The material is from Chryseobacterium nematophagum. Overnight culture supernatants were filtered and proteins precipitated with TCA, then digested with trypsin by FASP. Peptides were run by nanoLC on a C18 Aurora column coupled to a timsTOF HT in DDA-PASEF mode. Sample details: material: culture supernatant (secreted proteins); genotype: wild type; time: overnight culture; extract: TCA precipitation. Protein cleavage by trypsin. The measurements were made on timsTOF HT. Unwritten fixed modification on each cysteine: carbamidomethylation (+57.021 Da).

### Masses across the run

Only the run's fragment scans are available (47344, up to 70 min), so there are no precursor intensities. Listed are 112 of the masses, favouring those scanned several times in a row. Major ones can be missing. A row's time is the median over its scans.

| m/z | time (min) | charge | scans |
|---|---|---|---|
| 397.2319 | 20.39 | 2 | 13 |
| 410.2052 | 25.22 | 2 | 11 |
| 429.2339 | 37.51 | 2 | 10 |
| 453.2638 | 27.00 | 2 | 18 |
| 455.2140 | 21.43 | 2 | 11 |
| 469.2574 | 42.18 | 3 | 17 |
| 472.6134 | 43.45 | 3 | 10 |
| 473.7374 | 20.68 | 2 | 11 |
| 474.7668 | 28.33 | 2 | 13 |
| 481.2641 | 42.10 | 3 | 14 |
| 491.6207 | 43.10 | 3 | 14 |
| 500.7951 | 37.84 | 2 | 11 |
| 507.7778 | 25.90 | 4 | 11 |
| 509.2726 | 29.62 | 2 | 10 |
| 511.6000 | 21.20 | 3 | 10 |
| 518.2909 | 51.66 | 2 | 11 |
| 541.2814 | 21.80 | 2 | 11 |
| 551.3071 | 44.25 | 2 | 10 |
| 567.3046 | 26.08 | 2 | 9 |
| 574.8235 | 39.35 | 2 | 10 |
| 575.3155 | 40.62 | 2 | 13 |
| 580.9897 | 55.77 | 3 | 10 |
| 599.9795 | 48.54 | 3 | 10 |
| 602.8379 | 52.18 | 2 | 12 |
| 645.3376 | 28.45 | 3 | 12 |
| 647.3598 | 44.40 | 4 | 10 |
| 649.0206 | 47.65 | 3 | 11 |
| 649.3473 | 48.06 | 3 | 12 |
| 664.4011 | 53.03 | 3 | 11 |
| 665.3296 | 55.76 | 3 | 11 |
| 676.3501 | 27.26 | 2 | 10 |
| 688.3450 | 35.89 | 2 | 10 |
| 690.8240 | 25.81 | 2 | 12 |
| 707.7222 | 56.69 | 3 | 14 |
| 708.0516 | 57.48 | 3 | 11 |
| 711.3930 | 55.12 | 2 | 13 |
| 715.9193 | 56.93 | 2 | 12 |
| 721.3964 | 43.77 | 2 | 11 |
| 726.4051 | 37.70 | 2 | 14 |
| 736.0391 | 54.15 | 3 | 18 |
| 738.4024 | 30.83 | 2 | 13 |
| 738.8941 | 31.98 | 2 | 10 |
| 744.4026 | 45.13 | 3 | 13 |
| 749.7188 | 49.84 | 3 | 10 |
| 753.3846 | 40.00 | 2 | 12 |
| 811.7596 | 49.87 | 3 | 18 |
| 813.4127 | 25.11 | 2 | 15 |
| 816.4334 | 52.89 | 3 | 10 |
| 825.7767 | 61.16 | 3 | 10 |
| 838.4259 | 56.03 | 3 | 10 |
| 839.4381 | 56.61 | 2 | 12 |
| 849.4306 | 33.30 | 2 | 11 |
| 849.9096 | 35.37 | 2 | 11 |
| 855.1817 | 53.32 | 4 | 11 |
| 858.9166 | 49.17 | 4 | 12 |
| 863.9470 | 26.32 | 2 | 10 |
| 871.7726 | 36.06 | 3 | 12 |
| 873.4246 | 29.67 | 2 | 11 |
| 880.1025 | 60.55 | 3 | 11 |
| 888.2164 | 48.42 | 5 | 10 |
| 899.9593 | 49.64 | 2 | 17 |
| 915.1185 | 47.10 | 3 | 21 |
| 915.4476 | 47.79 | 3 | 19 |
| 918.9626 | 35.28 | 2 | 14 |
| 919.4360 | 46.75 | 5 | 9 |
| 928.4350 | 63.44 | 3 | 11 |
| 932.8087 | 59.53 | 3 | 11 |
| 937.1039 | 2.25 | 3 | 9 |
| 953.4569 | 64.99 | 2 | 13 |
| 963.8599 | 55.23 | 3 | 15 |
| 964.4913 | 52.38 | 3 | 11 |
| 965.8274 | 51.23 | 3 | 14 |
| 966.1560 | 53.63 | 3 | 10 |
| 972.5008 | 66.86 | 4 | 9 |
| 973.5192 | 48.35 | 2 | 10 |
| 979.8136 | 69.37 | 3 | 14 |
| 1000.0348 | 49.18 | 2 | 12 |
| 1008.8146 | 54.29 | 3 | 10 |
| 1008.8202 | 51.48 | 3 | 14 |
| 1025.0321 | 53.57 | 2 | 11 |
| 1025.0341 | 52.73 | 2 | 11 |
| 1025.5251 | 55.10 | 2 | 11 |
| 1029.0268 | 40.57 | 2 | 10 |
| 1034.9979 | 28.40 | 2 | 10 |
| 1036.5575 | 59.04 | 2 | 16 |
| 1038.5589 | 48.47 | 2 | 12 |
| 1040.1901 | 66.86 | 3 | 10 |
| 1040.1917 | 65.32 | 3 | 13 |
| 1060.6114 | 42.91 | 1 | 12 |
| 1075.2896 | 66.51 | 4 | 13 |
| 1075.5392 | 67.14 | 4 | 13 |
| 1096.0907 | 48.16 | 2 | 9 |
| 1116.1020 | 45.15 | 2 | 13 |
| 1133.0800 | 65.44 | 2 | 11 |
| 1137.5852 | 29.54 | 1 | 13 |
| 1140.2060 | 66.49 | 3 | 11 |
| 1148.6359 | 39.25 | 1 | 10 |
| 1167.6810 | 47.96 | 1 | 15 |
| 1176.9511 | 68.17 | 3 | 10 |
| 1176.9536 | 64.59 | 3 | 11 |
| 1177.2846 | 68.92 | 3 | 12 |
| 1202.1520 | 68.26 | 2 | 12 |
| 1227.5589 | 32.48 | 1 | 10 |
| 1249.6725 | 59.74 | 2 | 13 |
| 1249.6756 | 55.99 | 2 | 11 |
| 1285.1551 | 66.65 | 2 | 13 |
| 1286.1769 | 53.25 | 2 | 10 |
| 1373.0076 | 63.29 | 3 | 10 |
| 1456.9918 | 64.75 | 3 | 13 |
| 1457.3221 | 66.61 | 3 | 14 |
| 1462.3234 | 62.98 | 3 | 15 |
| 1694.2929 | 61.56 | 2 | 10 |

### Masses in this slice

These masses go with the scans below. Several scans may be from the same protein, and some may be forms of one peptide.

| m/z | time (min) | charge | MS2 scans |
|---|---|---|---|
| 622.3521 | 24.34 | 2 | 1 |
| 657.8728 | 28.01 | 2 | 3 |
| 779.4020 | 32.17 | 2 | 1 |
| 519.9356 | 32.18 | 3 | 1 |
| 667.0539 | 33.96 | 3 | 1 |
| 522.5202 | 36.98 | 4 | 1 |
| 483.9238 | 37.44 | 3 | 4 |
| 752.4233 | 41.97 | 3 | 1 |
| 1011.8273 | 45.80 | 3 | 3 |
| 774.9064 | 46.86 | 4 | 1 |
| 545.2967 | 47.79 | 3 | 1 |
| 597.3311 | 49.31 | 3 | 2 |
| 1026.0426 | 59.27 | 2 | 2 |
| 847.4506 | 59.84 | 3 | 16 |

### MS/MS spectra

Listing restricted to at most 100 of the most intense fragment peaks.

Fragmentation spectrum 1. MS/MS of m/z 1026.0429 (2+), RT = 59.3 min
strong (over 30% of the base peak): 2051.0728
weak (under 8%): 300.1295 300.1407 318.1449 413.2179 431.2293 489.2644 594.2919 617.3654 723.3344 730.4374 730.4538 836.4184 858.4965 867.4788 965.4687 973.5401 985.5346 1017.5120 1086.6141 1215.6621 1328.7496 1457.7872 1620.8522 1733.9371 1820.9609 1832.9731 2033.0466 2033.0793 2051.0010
Assigned peaks: 2051.0728 (p), 1328.7496 (y12), 965.4687 (b8), 1086.6141 (y10), 1017.5120 (p-17(2+))
Peptide: MKFSTQELINGIQSGNKR
Estimated probability: 0.60
Runners-up: none

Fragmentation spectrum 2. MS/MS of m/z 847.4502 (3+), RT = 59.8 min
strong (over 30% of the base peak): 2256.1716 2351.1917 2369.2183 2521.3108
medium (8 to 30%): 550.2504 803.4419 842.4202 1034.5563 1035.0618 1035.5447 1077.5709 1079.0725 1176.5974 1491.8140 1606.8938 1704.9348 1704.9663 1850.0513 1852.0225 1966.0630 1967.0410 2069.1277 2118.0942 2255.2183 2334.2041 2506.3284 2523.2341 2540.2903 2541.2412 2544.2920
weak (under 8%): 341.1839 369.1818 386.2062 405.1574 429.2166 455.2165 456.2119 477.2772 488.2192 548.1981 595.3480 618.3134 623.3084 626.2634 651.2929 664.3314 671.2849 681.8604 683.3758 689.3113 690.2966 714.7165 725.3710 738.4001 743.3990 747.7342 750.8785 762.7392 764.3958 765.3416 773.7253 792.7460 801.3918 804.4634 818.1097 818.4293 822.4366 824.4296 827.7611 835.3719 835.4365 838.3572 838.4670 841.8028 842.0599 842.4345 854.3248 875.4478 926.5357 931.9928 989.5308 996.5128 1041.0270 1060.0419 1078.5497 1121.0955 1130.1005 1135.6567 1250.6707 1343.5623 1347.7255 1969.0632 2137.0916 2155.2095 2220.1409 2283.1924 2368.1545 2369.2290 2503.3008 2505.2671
Assigned peaks: none made
Peptide: none found
Several fragments fit a peptide of similar m/z: AVNTSTDFVIQLDNAIKNSYVVK, 3+, precursor 847.12. Ions: 386.2062 (b4), 595.3480 (y5), 689.3113 (b7), 1176.5974 (b11), 1250.6707 (y11), 1491.8140 (y13), 1966.0630 (y17), 2369.2290 (y21)

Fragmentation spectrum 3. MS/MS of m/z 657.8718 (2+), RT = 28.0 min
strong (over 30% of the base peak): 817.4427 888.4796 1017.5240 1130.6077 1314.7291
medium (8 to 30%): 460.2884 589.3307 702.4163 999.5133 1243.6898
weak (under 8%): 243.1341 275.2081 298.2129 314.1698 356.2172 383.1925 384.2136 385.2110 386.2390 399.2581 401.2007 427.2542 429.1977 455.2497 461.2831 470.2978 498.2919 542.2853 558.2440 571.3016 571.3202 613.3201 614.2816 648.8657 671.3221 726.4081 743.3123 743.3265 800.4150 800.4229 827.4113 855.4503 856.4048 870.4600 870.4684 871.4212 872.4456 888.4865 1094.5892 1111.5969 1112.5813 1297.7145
Assigned peaks: 1314.7291 (p), 1017.5240 (y9), 1130.6077 (y10), 888.4796 (y8), 817.4427 (y7), 702.4163 (y6), 589.3307 (y5), 999.5133 (y9-18), 460.2884 (y4), 1243.6898 (y11), 613.3201 (b6), 298.2129 (b3), 427.2542 (b4), 429.1977 (IEAD internal), 571.3202 (y5-18), 870.4684 (y8-18), 243.1341 (IE internal), 314.1698 (IEA internal), 356.2172 (LIE internal), 648.8657 (p-18(2+)), 386.2390 (y3-17), 800.4150 (y7-17), 470.2978 (a5), 498.2919 (b5), 275.2081 (y2), 399.2581 (a4), 726.4081 (b7), 855.4503 (b8)
Peptide: ALIEADIEGQKK
Estimated probability: 0.99
Runners-up: none

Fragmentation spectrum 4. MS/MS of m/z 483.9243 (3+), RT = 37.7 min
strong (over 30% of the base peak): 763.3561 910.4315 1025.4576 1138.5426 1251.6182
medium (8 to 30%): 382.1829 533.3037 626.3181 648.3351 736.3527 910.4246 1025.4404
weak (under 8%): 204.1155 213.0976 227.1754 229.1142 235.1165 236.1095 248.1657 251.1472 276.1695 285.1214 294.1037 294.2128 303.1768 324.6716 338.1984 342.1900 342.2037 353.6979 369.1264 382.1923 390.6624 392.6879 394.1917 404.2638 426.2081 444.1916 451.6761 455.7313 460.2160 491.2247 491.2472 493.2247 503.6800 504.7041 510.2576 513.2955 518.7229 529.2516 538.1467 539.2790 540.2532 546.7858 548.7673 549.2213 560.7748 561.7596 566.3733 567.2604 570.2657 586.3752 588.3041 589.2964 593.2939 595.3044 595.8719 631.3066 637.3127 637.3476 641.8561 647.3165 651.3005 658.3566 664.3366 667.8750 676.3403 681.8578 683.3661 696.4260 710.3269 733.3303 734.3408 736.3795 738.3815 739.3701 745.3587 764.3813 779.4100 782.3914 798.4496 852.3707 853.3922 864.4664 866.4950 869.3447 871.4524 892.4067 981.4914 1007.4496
Assigned peaks: 1025.4576 (y8), 1138.5426 (y9), 763.3561 (y6), 1251.6182 (y10), 910.4246 (y7), 533.3037 (y4), 626.3181 (y10(2+)), 648.3351 (y5), 382.1829 (y6(2+)), 404.2638 (y3), 342.2037 (ILD internal), 1007.4496 (y8-18), 227.1754 (IL internal), 892.4067 (y7-18), 294.2128 (b3-18), 631.3066 (y5-17), 324.6716 (y5(2+)), 560.7748 (y9-18(2+)), 745.3587 (y6-18), 276.1695 (y2)
Peptide: VVILDFDDEKTR
Estimated probability: 0.99
Runners-up: none

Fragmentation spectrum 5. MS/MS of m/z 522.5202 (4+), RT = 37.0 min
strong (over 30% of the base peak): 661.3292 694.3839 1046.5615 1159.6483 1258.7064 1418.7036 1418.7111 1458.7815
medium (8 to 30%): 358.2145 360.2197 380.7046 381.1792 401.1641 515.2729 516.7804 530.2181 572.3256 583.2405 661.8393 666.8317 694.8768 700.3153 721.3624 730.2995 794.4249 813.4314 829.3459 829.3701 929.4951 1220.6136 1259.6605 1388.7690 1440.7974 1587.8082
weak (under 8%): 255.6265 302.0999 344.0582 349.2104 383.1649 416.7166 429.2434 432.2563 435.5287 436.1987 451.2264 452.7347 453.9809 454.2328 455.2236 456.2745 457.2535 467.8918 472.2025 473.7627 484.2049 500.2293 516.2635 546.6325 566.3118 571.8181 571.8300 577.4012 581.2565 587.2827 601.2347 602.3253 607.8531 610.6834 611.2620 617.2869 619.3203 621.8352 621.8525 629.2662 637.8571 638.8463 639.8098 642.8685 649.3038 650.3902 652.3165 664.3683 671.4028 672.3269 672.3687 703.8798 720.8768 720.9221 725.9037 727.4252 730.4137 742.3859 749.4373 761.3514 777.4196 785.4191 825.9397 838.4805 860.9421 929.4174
Assigned peaks: 1258.7064 (y10), 1159.6483 (y9), 1046.5615 (y8), 1458.7815 (y12), 694.3839 (y11(2+)), 1587.8082 (y13), 515.2729 (y8-17(2+)), 700.3153 (b7), 794.4249 (y13(2+)), 829.3459 (b8), 401.1641 (b4), 530.2181 (DREE internal), 1440.7974 (y12-18), 629.2662 (b6), 416.7166 (y6(2+)), 432.2563 (y3), 571.8181 (y9-17(2+)), 611.2620 (b6-18), 500.2293 (b5), 785.4191 (y13-18(2+)), 302.0999 (GDE internal)
Peptide: VGDEVEAEVLTLDREERK
Estimated probability: 0.99
Runners-up: none

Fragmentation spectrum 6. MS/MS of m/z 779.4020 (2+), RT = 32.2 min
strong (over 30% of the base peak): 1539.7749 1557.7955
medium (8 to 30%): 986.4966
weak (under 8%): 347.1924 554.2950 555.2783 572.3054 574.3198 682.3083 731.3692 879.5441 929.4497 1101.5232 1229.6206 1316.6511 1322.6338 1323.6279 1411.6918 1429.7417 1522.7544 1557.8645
Assigned peaks: 1557.7955 (p), 986.4966 (y8), 1316.6511 (y11), 555.2783 (b5-17), 1101.5232 (y9), 572.3054 (b5), 1429.7417 (y12), 1229.6206 (y10), 574.3198 (y5), 554.2950 (b5-18), 347.1924 (y3), 1323.6279 (b11-17), 1411.6918 (b12), 1322.6338 (b11-18)
Peptide: QLSKDPWENIEAK
Estimated probability: 0.99
Runners-up: none

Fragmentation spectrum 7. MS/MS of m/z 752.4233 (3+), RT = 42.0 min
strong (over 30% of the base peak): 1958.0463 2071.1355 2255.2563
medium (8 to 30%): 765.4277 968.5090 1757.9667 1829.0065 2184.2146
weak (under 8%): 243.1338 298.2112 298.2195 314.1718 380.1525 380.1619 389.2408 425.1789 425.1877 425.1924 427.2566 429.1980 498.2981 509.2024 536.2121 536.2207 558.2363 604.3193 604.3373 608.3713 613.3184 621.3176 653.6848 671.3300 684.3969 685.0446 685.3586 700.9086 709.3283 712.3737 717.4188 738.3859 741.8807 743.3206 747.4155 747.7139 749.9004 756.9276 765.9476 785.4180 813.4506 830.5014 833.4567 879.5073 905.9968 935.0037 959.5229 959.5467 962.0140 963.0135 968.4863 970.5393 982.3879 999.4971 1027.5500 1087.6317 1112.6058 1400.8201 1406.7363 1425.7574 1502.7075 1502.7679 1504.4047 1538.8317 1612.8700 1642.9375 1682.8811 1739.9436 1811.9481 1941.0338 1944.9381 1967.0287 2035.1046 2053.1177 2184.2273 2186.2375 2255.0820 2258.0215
Compared with scan 3, this peptide measures about 940.52 Da heavier. Shared peaks include that scan's b3, b4, b5 and b6. Shifted by that mass: scan 3's y4 to 1400.8201 (y12 here), y6 to 1642.9375 (y14 here), y7 to 1757.9667 (y15 here), y8 to 1829.0065 (y16 here), y9 to 1958.0463 (y17 here).
Assigned peaks: 2071.1355 (y18), 1958.0463 (y17), 2255.2563 (p), 1829.0065 (y16), 1757.9667 (y15), 2184.2146 (y19), 765.4277 (y13(2+)), 1941.0338 (y17-17), 1642.9375 (y14), 1400.8201 (y12), 1811.9481 (y16-17), 717.4188 (y6), 427.2566 (b4), 700.9086 (y12(2+)), 604.3373 (y5), 959.5467 (y8), 613.3184 (b6), 830.5014 (y7), 2053.1177 (y18-18), 1425.7574 (b13), 1739.9436 (y15-18), 429.1980 (IEAD internal), 498.2981 (b5), 1087.6317 (y9), 243.1338 (IE internal), 1538.8317 (b14), 905.9968 (y16-18(2+)), 298.2112 (b3), 756.9276 (y13-17(2+)), 314.1718 (IEA internal), 389.2408 (y3), 608.3713 (y10(2+)), 813.4506 (y14-17(2+)), 1027.5500 (y18-17(2+)), 970.5393 (y17-18(2+))
Peptide: ALIEADIEGQKKEIISQLEK
Estimated probability: 0.99
Runners-up: none

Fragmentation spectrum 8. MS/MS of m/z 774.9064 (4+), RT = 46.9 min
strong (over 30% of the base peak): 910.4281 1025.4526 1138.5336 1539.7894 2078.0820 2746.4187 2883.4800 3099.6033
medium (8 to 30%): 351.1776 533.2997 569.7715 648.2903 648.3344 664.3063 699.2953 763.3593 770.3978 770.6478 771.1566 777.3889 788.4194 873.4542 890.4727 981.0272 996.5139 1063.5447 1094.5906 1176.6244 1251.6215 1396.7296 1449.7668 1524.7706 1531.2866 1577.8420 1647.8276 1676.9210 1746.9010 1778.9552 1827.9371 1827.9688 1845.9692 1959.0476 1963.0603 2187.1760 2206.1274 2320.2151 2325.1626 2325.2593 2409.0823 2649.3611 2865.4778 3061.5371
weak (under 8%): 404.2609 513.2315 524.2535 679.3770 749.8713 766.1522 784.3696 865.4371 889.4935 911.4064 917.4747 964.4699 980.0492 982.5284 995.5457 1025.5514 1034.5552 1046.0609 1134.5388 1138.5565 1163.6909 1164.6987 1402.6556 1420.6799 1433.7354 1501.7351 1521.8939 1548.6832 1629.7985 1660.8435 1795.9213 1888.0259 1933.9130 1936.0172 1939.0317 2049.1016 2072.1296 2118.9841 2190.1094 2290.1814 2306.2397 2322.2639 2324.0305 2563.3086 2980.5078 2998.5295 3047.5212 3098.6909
Relative to scan 4, this peptide measures about 1646.85 Da heavier. Recurring here: that scan's y3, y4, y5, y6, y7, y8, y9 and y10.
Assigned peaks: 2746.4187 (y24), 2883.4800 (y25), 2078.0820 (y18), 1025.4526 (y8), 910.4281 (y7), 1138.5336 (y9), 351.1776 (b3), 763.3593 (y6), 777.3889 (b7), 2187.1760 (b20), 1963.0603 (y17), 1746.9010 (b16), 1845.9692 (b17), 1577.8420 (y13), 1959.0476 (b18), 2320.2151 (y20), 648.3344 (y5), 2865.4778 (y25-18), 664.3063 (b6), 770.3978 (p-18(4+)), 533.2997 (y4), 569.7715 (y9(2+)), 873.4542 (b8-17), 1449.7668 (y12), 1251.6215 (y10), 770.6478 (p-17(4+)), 1676.9210 (y14), 890.4727 (b8), 1647.8276 (b15), 2649.3611 (y23), 1827.9688 (b17-18), 1433.7354 (y25-17(2+)), 513.2315 (y8(2+)), 1888.0259 (y16-18), 2072.1296 (b19), 2190.1094 (y19-17), 1420.6799 (b13), 404.2609 (y3), 1501.7351 (b14-18), 865.4371 (b16-17(2+)), 1134.5388 (b10), 1402.6556 (b13-18), 2980.5078 (y26-17), 889.4935 (y15(2+))
Peptide: VNHPSEILEDGQTVKVVILDFDDEKTR
Estimated probability: 0.99
Runners-up: none

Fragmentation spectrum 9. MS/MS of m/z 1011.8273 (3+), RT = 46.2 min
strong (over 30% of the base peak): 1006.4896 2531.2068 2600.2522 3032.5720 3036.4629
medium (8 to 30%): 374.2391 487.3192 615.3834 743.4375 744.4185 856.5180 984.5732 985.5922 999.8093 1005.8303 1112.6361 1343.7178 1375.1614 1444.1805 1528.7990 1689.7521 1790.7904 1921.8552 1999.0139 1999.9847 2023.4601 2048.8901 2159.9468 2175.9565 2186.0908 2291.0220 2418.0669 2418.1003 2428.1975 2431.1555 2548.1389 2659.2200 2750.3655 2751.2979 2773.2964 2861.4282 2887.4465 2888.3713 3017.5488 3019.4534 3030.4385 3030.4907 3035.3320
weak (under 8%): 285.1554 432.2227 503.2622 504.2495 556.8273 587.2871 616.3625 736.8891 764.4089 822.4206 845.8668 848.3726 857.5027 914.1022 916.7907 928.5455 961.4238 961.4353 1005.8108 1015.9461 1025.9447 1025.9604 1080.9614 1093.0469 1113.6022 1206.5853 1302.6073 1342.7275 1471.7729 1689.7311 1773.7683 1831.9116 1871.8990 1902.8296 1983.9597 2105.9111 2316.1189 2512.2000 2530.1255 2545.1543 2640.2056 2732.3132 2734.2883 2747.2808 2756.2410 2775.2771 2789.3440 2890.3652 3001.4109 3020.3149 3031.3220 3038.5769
Assigned peaks: none made
Peptide: unknown

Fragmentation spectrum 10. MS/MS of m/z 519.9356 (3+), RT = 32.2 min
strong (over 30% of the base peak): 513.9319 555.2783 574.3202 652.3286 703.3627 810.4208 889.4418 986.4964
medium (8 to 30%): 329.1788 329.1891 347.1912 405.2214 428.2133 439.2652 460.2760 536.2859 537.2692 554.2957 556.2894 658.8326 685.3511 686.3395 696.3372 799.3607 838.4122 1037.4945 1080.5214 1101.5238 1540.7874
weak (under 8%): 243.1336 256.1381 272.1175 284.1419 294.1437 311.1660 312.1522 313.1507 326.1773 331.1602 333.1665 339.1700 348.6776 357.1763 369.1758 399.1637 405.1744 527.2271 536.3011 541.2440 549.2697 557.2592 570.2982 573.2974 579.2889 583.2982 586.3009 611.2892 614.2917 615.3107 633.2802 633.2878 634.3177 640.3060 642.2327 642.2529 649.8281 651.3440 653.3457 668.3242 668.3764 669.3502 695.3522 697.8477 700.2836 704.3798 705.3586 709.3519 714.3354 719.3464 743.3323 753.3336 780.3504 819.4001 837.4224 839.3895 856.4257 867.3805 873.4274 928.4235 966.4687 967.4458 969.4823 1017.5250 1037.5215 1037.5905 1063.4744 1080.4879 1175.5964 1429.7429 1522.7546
The same neutral mass as scan 6, at another charge and at about the same time. Recurring here: that scan's y3, y5, y8, y9 and y12.
Assigned peaks: 703.3627 (y6), 986.4964 (y8), 574.3202 (y5), 555.2783 (b5-17), 652.3286 (b6-17), 513.9319 (p-18(3+)), 889.4418 (y7), 685.3511 (y6-18), 554.2957 (b5-18), 347.1912 (y3), 838.4122 (b7-17), 1080.5214 (b9-18), 460.2760 (y4), 658.8326 (y11(2+)), 686.3395 (y6-17), 1101.5238 (y9), 329.1788 (b3), 439.2652 (b4-18), 428.2133 (SKDP internal), 1429.7429 (y12), 837.4224 (b7-18), 640.3060 (PWENI internal), 331.1602 (SKD internal), 284.1419 (PW internal), 326.1773 (b6-18(2+)), 651.3440 (b6-18), 966.4687 (b8-18), 312.1522 (b3-17), 313.1507 (SKD-18 internal), 615.3107 (y10(2+)), 357.1763 (ENI internal), 527.2271 (PWEN internal), 967.4458 (b8-17), 243.1336 (IE internal), 399.1637 (DPW internal), 669.3502 (b6), 649.8281 (y11-18(2+)), 541.2440 (b9-17(2+))
Peptide: QLSKDPWENIEAK
Estimated probability: 0.99
Runners-up: none

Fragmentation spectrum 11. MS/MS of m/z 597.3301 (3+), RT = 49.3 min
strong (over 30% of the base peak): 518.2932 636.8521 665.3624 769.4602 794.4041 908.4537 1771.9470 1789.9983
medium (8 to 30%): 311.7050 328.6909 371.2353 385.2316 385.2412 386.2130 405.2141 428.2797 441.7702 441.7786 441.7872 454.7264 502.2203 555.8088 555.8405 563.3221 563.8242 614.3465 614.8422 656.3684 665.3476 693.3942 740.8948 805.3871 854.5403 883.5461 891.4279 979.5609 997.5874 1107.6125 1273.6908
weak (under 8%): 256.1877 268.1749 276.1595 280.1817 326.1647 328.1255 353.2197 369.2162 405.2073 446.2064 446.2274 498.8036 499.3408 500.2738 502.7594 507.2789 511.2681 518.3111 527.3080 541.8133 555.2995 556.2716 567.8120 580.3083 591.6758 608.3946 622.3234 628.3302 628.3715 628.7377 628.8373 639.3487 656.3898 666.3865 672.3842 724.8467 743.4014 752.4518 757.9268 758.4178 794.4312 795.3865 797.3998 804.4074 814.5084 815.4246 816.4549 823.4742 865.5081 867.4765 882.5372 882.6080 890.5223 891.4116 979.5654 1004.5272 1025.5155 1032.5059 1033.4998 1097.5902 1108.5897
Assigned peaks: 665.3624 (y5), 518.2932 (y4), 794.4041 (y6), 908.4537 (y7), 769.4602 (b6), 636.8521 (b10(2+)), 979.5609 (b8-17), 385.2316 (b6(2+)), 1107.6125 (b9-18), 891.4279 (y7-17), 656.3684 (b5), 693.3942 (b11(2+)), 328.6909 (b5(2+)), 441.7702 (b7(2+)), 454.7264 (y7(2+)), 563.3221 (b9(2+)), 511.2681 (y8(2+)), 639.3487 (b5-17), 446.2064 (y7-17(2+)), 882.5372 (b7), 405.2073 (y3), 628.8373 (b10-17(2+)+i), 502.7594 (y8-17(2+)), 567.8120 (y9(2+)), 498.8036 (b8(2+)), 628.3302 (b10-17(2+)), 268.1749 (b2-17), 1108.5897 (b9-17), 757.9268 (b12(2+)), 865.5081 (b7-17), 500.2738 (y4-18)
Peptide: KRIEELLNEFLETR
Estimated probability: 0.99
Runners-up: none

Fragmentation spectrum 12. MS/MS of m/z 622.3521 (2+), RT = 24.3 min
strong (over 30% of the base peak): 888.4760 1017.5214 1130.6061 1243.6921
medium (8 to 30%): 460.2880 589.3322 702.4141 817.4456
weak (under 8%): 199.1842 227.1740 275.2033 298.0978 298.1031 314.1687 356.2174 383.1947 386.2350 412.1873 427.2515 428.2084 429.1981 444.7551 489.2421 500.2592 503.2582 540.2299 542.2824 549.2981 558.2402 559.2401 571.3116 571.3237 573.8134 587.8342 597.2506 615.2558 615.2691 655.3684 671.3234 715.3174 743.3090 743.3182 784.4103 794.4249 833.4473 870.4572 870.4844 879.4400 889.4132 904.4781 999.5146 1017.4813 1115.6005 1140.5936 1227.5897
Compared with scan 3, this peptide measures about 71.04 Da lighter. The peaks in common include that scan's y2, y4, y5, y6, y7, y8, y9 and y10. Shifted by that mass: that scan's b3 to 227.1740 (b2 here), b4 to 356.2174 (b3 here), b5 to 427.2515 (b4 here), b6 to 542.2824 (b5 here), b7 to 655.3684 (b6 here).
Assigned peaks: 1017.5214 (y9), 1243.6921 (p), 888.4760 (y8), 1130.6061 (y10), 817.4456 (y7), 589.3322 (y5), 702.4141 (y6), 460.2880 (y4), 356.2174 (b3), 542.2824 (b5), 500.2592 (y9-18(2+)), 429.1981 (IEAD internal), 999.5146 (y9-18), 870.4572 (y8-18), 571.3237 (y5-18), 427.2515 (b4), 227.1740 (b2), 275.2033 (y2), 314.1687 (IEA internal), 199.1842 (a2), 784.4103 (b7), 655.3684 (b6), 549.2981 (b10(2+)), 386.2350 (y3-17)
Peptide: LIEADIEGQKK
Estimated probability: 0.99
Runners-up: none

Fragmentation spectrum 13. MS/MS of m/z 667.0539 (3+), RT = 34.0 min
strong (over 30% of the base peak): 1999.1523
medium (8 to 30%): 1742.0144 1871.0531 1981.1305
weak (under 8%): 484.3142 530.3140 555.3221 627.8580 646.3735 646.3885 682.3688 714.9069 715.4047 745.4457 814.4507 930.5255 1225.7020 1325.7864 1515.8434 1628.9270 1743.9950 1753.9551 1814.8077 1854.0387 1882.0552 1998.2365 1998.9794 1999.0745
Assigned peaks: 1999.1523 (p), 1742.0144 (y16), 1871.0531 (y17), 930.5255 (y9), 1515.8434 (y14), 1628.9270 (y15), 745.4457 (y7), 646.3735 (y6), 1854.0387 (y17-17), 715.4047 (y13(2+)+i), 627.8580 (b11(2+)), 555.3221 (b10-17(2+)), 1753.9551 (b16), 484.3142 (b4), 714.9069 (y13(2+))
Peptide: KEIISQLEKGQVLEGTVK
Estimated probability: 0.99
Runners-up: none

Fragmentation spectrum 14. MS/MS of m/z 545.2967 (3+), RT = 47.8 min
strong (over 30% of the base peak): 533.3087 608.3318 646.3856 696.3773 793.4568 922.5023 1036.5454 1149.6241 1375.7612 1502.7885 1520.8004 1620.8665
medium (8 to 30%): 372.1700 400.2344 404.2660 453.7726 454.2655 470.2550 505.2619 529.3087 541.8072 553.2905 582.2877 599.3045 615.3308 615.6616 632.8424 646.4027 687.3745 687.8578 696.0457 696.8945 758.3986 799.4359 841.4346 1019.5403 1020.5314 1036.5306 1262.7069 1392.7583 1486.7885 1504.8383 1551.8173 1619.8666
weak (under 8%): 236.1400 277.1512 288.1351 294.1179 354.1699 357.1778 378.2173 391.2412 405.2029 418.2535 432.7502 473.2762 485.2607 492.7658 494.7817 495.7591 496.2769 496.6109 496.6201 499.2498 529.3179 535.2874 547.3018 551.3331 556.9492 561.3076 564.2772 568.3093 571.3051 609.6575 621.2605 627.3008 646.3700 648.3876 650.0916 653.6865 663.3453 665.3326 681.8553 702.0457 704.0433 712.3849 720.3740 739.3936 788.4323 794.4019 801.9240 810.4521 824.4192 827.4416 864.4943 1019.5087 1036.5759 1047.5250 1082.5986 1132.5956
Assigned peaks: 1520.8004 (y12), 1149.6241 (y9), 793.4568 (y6), 1036.5454 (y8), 646.3856 (y5), 696.3773 (y11(2+)), 922.5023 (y7), 1502.7885 (y12-18), 533.3087 (y4), 1262.7069 (y10), 687.3745 (y11-18(2+)), 404.2660 (y3), 372.1700 (b3), 841.4346 (b7), 687.8578 (y11-17(2+)), 485.2607 (b4), 1019.5087 (y8-17), 1132.5956 (y9-17), 354.1699 (b3-18), 712.3849 (b6), 357.1778 (LNE internal), 824.4192 (b7-17)
Peptide: IEELLNEFLETRK
Estimated probability: 0.99
Runners-up: none

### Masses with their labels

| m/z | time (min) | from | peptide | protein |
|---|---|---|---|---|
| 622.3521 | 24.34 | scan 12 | LIEADIEGQKK | Small ribosomal subunit protein bS1 (A0A3M7L991) |
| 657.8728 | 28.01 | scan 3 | ALIEADIEGQKK | Small ribosomal subunit protein bS1 (A0A3M7L991) |
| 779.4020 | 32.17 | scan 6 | QLSKDPWENIEAK | Small ribosomal subunit protein bS1 (A0A3M7L991) |
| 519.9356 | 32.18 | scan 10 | QLSKDPWENIEAK | Small ribosomal subunit protein bS1 (A0A3M7L991) |
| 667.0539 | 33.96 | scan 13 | KEIISQLEKGQVLEGTVK | Small ribosomal subunit protein bS1 (A0A3M7L991) |
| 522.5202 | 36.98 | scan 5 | VGDEVEAEVLTLDREERK | Small ribosomal subunit protein bS1 (A0A3M7L991) |
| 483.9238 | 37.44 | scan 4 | VVILDFDDEKTR | Small ribosomal subunit protein bS1 (A0A3M7L991) |
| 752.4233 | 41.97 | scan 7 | ALIEADIEGQKKEIISQLEK | Small ribosomal subunit protein bS1 (A0A3M7L991) |
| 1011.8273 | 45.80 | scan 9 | unlabelled | - |
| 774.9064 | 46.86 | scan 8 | VNHPSEILEDGQTVKVVILDFDDEKTR | Small ribosomal subunit protein bS1 (A0A3M7L991) |
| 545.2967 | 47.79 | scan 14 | IEELLNEFLETRK | rimP |
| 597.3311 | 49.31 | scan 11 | KRIEELLNEFLETR | rimP |
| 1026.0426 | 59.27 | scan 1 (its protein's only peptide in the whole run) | MKFSTQELINGIQSGNKR (uncertain) | meaB, if the peptide is right (rests on one peptide) |
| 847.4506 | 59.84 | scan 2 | unlabelled | - |

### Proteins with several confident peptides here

- Scans 3, 4, 5, 6, 7, 8, 10, 12 and 13: 8 peptides of Small ribosomal subunit protein bS1 (D1631_12990, A0A3M7L991). These scans cover residues 203-231, 259-285, 355-372 and 379-391 of its 595 residues.
- Scans 11 and 14: 2 peptides of Ribosome maturation factor RimP (rimP, A0A3M7LED1). These scans cover residues 5-19 of its 155 residues.